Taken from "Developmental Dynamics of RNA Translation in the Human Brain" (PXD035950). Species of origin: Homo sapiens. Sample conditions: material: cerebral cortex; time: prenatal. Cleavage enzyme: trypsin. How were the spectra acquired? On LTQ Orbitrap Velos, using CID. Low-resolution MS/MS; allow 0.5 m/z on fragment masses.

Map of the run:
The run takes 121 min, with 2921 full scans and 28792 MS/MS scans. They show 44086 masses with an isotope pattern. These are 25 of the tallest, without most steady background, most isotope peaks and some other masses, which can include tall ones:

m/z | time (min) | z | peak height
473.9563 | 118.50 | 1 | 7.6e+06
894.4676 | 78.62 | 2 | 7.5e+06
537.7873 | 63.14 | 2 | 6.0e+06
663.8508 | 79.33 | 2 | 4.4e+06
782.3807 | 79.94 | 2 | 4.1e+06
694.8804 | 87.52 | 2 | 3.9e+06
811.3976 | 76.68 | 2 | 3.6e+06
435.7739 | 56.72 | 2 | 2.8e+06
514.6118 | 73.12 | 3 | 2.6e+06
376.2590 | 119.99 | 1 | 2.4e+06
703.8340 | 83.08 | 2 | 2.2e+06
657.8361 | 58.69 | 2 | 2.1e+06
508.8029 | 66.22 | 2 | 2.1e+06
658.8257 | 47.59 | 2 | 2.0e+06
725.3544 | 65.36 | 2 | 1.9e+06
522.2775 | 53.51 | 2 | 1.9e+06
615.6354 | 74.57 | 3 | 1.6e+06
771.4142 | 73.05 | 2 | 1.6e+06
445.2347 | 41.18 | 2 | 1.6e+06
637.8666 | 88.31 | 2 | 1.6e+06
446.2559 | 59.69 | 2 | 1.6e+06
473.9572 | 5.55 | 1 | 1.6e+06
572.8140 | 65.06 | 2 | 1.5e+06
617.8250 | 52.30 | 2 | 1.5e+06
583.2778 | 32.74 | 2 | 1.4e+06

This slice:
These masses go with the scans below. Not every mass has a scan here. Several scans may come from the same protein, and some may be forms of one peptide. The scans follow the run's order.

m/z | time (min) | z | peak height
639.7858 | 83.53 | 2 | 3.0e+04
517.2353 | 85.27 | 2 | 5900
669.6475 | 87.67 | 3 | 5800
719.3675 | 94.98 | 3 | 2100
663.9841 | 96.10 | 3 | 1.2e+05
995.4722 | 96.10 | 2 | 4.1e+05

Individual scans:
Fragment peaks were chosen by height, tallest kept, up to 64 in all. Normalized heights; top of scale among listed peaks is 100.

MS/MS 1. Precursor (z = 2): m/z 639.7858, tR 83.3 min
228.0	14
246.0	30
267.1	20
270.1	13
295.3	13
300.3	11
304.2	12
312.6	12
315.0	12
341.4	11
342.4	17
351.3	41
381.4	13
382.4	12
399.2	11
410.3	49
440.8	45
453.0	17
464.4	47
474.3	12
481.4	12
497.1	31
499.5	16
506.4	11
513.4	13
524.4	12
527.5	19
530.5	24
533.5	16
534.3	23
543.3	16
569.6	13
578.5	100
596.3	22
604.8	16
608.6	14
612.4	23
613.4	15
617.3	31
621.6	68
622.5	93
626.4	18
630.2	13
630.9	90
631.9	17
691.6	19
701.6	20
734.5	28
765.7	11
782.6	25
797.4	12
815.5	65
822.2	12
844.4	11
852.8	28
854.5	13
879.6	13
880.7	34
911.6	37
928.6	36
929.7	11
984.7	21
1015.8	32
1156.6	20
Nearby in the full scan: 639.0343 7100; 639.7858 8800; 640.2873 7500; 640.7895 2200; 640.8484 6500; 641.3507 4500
Labelled peaks: 351.3 = y4, 464.4 = y5 +L, 578.5 = y6 +N, 782.6 = y8 +FG, 984.7 = y10 +DS, 295.3 = b2 +FF, 410.3 = b3 +D, 701.6 = b6 +SFG, 815.5 = b7 +N, 928.6 = b8 +L, 1015.8 = b9 +S, 626.4 = b5-H2O, 797.4 = b7-H2O, 1156.6 = b11-NH3, 630.9 = parent-H2O++, 929.7 = b8 M+1
Likeliest peptide: FFDSFGNLSSAS (firm)

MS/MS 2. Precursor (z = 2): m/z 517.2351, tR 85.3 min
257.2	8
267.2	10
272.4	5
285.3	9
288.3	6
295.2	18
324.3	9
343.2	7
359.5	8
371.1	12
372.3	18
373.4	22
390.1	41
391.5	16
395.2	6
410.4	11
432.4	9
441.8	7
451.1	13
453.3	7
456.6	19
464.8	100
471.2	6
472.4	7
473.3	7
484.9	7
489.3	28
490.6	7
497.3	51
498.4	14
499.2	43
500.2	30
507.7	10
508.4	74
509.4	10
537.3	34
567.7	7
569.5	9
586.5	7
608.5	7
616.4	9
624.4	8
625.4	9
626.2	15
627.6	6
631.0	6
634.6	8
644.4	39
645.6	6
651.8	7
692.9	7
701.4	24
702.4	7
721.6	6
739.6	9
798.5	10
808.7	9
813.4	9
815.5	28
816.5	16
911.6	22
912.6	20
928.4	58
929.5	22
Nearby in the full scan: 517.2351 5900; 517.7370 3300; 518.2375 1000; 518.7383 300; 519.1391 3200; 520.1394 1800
Compared with scan 1, the neutral mass is about 245.10 Da lighter. The peaks in common include scan 1's b2, b3, b6, b7 and b8. Moved by the same mass: that scan's y8 to 537.3 (y5 here).
Labelled peaks: 390.1 = y4, 537.3 = y5 +F, 624.4 = y6 +S, 295.2 = b2 +FF, 410.4 = b3 +D, 497.3 = b4 +S, 644.4 = b5 +F, 701.4 = b6 +G, 815.5 = b7 +N, 928.4 = b8 +L, 372.3 = y4-H2O, 798.5 = b7-NH3, 267.2 = a2, 616.4 = a5, 508.4 = parent-H2O++, 498.4 = b4 M+1, 702.4 = b6 M+1, 816.5 = b7 M+1, 929.5 = b8 M+1
Likeliest peptide: FFDSFGNLS (firm)

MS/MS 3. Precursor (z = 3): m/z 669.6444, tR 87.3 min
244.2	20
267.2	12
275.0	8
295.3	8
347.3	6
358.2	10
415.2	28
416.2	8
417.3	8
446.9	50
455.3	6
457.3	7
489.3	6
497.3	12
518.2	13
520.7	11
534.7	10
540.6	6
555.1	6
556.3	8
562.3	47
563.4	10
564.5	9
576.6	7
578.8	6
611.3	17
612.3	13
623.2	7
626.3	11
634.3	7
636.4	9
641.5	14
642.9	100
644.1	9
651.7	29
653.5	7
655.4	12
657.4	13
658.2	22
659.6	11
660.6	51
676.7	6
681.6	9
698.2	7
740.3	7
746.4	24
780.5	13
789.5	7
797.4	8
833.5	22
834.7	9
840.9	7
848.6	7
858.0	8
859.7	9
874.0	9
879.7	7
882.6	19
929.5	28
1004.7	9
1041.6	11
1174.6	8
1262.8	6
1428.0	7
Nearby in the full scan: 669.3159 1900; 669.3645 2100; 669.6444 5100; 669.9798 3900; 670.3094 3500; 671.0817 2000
Labelled peaks: 244.2 = y2 +PK, 358.2 = y3 +N, 415.2 = y4 +G, 562.3 = y5 +M(ox), 746.4 = y7 +AI, 833.5 = y8 +S, 417.3 = y8++, 295.3 = b2 +FF, 497.3 = b4 +DS, 929.5 = b8, 882.6 = b17++, 657.4 = y6-H2O, 626.3 = b5-H2O, 578.8 = b11-H2O++, 267.2 = a2, 1174.6 = b11 or y12-NH3, 416.2 = y4 M+1, 563.4 = y5 M+1
Likeliest peptide: FFDSFGN(deam)LSSASAIM(ox)GNPK (good)

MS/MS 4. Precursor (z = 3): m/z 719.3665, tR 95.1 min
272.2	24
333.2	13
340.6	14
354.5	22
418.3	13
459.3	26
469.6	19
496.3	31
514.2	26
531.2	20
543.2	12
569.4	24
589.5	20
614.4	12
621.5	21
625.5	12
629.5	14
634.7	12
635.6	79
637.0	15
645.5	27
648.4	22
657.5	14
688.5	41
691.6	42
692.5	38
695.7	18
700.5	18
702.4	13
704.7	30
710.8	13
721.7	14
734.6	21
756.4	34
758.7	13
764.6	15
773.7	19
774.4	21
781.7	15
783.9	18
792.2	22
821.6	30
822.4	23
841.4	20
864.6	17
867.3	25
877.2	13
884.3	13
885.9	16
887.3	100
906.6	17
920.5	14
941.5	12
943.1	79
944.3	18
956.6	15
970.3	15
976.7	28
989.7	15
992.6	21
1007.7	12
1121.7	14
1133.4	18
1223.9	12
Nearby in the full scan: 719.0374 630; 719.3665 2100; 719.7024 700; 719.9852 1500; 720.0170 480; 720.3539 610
Labelled peaks: 589.5 = y5, 688.5 = y6 +V, 635.6 = y11++, 691.6 = y12++ +L, 756.4 = y13++ +E, 943.1 = y16++ +LEM, 1007.7 = y17++ +E, 272.2 = b3 +AAE, 514.2 = b5 +LE, 645.5 = b6 +M, 774.4 = b7 +E, 887.3 = b8 +L, 459.3 = y4-NH3, 496.3 = b5-H2O
Likeliest peptide: AAELEMELN(deam)EHSLVIDTLK (good)

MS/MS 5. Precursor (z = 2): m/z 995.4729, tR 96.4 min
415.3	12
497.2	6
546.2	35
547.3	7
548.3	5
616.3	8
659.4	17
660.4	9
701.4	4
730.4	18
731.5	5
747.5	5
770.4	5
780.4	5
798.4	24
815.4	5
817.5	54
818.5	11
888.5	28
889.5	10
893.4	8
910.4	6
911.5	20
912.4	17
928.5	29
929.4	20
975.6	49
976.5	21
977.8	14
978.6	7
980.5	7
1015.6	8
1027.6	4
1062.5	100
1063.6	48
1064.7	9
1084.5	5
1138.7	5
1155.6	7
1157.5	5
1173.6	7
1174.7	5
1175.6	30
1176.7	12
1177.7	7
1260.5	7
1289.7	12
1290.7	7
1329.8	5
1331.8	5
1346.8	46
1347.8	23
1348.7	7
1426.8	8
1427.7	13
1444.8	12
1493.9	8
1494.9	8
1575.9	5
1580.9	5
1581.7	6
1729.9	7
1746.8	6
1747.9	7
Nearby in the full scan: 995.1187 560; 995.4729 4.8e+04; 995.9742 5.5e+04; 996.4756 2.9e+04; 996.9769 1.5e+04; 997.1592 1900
Compared with scan 1, this peptide measures about 711.37 Da heavier. Shared peaks include that scan's b6, b7, b8 and b9. Moved by the same mass: that scan's y4 to 1062.5 (y11 here), y5 to 1175.6 (y12 here), y6 to 1289.7 (y13 here), y8 to 1493.9 (y15 here).
Labelled peaks: 415.3 = y4, 546.2 = y5 +M, 659.4 = y6 +I, 730.4 = y7 +A, 817.5 = y8 +S, 888.5 = y9 +A, 975.6 = y10 +S, 1062.5 = y11 +S, 1175.6 = y12 +L, 1289.7 = y13 +N, 1346.8 = y14 +G, 1493.9 = y15 +F, 747.5 = y15++, 1580.9 = y16 +S, 497.2 = b4, 701.4 = b6 +FG, 815.4 = b7 +N, 928.5 = b8 +L, 1015.6 = b9 +S, 1173.6 = b11 +SA, 1260.5 = b12 +S, 1331.8 = b13 +A, 1444.8 = b14 +I, 1575.9 = b15 +M, 1746.8 = b17 +GN, 1329.8 = y14-NH3, 798.4 = b7-NH3, 910.4 = b8-H2O, 911.5 = b8-NH3, 1084.5 = b10-H2O, 1155.6 = b11-H2O, 1426.8 = b14-H2O, 1427.7 = b14-NH3, 1729.9 = b17-NH3, 616.3 = a5, 547.3 = y5 M+1, 660.4 = y6 M+1, 731.5 = y7 M+1, 818.5 = y8 M+1, 889.5 = y9 M+1, 929.4 = b8 M+1, 976.5 = y10 M+1, 1063.6 = y11 M+1, 1174.7 = b11 M+1, 1176.7 = y12 M+1, 1290.7 = y13 M+1, 1347.8 = y14 M+1, 1494.9 = y15 M+1, 1581.7 = y16 M+1, 1747.9 = b17 M+1
Likeliest peptide: FFDSFGNLSSASAIMGNPK (firm)

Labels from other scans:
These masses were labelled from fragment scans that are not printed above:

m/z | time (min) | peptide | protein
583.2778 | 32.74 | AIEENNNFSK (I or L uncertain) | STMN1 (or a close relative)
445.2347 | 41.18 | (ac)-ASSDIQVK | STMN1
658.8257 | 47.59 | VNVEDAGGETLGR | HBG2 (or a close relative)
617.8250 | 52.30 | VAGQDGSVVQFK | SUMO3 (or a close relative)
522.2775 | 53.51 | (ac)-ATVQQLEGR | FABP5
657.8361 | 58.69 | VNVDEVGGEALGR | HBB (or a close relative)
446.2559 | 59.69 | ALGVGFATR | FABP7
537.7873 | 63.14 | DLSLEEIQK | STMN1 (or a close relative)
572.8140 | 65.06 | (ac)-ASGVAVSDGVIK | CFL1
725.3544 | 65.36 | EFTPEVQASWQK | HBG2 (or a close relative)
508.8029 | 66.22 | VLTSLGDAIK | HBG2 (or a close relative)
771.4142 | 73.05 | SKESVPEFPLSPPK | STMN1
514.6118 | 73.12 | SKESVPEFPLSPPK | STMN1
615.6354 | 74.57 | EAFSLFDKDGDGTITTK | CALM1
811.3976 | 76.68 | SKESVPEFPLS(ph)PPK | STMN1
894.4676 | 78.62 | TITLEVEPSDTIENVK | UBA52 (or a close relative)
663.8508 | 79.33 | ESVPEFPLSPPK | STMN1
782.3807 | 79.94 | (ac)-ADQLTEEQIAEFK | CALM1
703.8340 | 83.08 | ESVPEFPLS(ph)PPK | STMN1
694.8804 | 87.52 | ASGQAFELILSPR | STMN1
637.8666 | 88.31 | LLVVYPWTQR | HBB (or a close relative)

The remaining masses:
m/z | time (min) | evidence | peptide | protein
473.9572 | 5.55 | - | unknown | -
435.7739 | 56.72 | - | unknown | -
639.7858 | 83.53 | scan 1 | FFDSFGNLSSAS | HBG2 (or a close relative)
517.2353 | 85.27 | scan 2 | FFDSFGNLS | HBG2 (or a close relative)
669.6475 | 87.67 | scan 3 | FFDSFGN(deam)LSSASAIM(ox)GNPK | HBG2 (or a close relative)
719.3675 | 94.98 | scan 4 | AAELEMELN(deam)EHSLVIDTLK | PFDN2
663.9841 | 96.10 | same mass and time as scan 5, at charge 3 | FFDSFGNLSSASAIMGNPK | HBG2 (or a close relative)
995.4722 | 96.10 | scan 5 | FFDSFGNLSSASAIMGNPK | HBG2 (or a close relative)
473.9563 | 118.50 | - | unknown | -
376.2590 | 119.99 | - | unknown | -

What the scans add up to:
- Scans 1, 2, 3 and 5: 3 peptides of Hemoglobin subunit gamma-2 (HBG2, P69892). These scans cover residues 42-60 of its 147 residues. Each could also come from a close relative.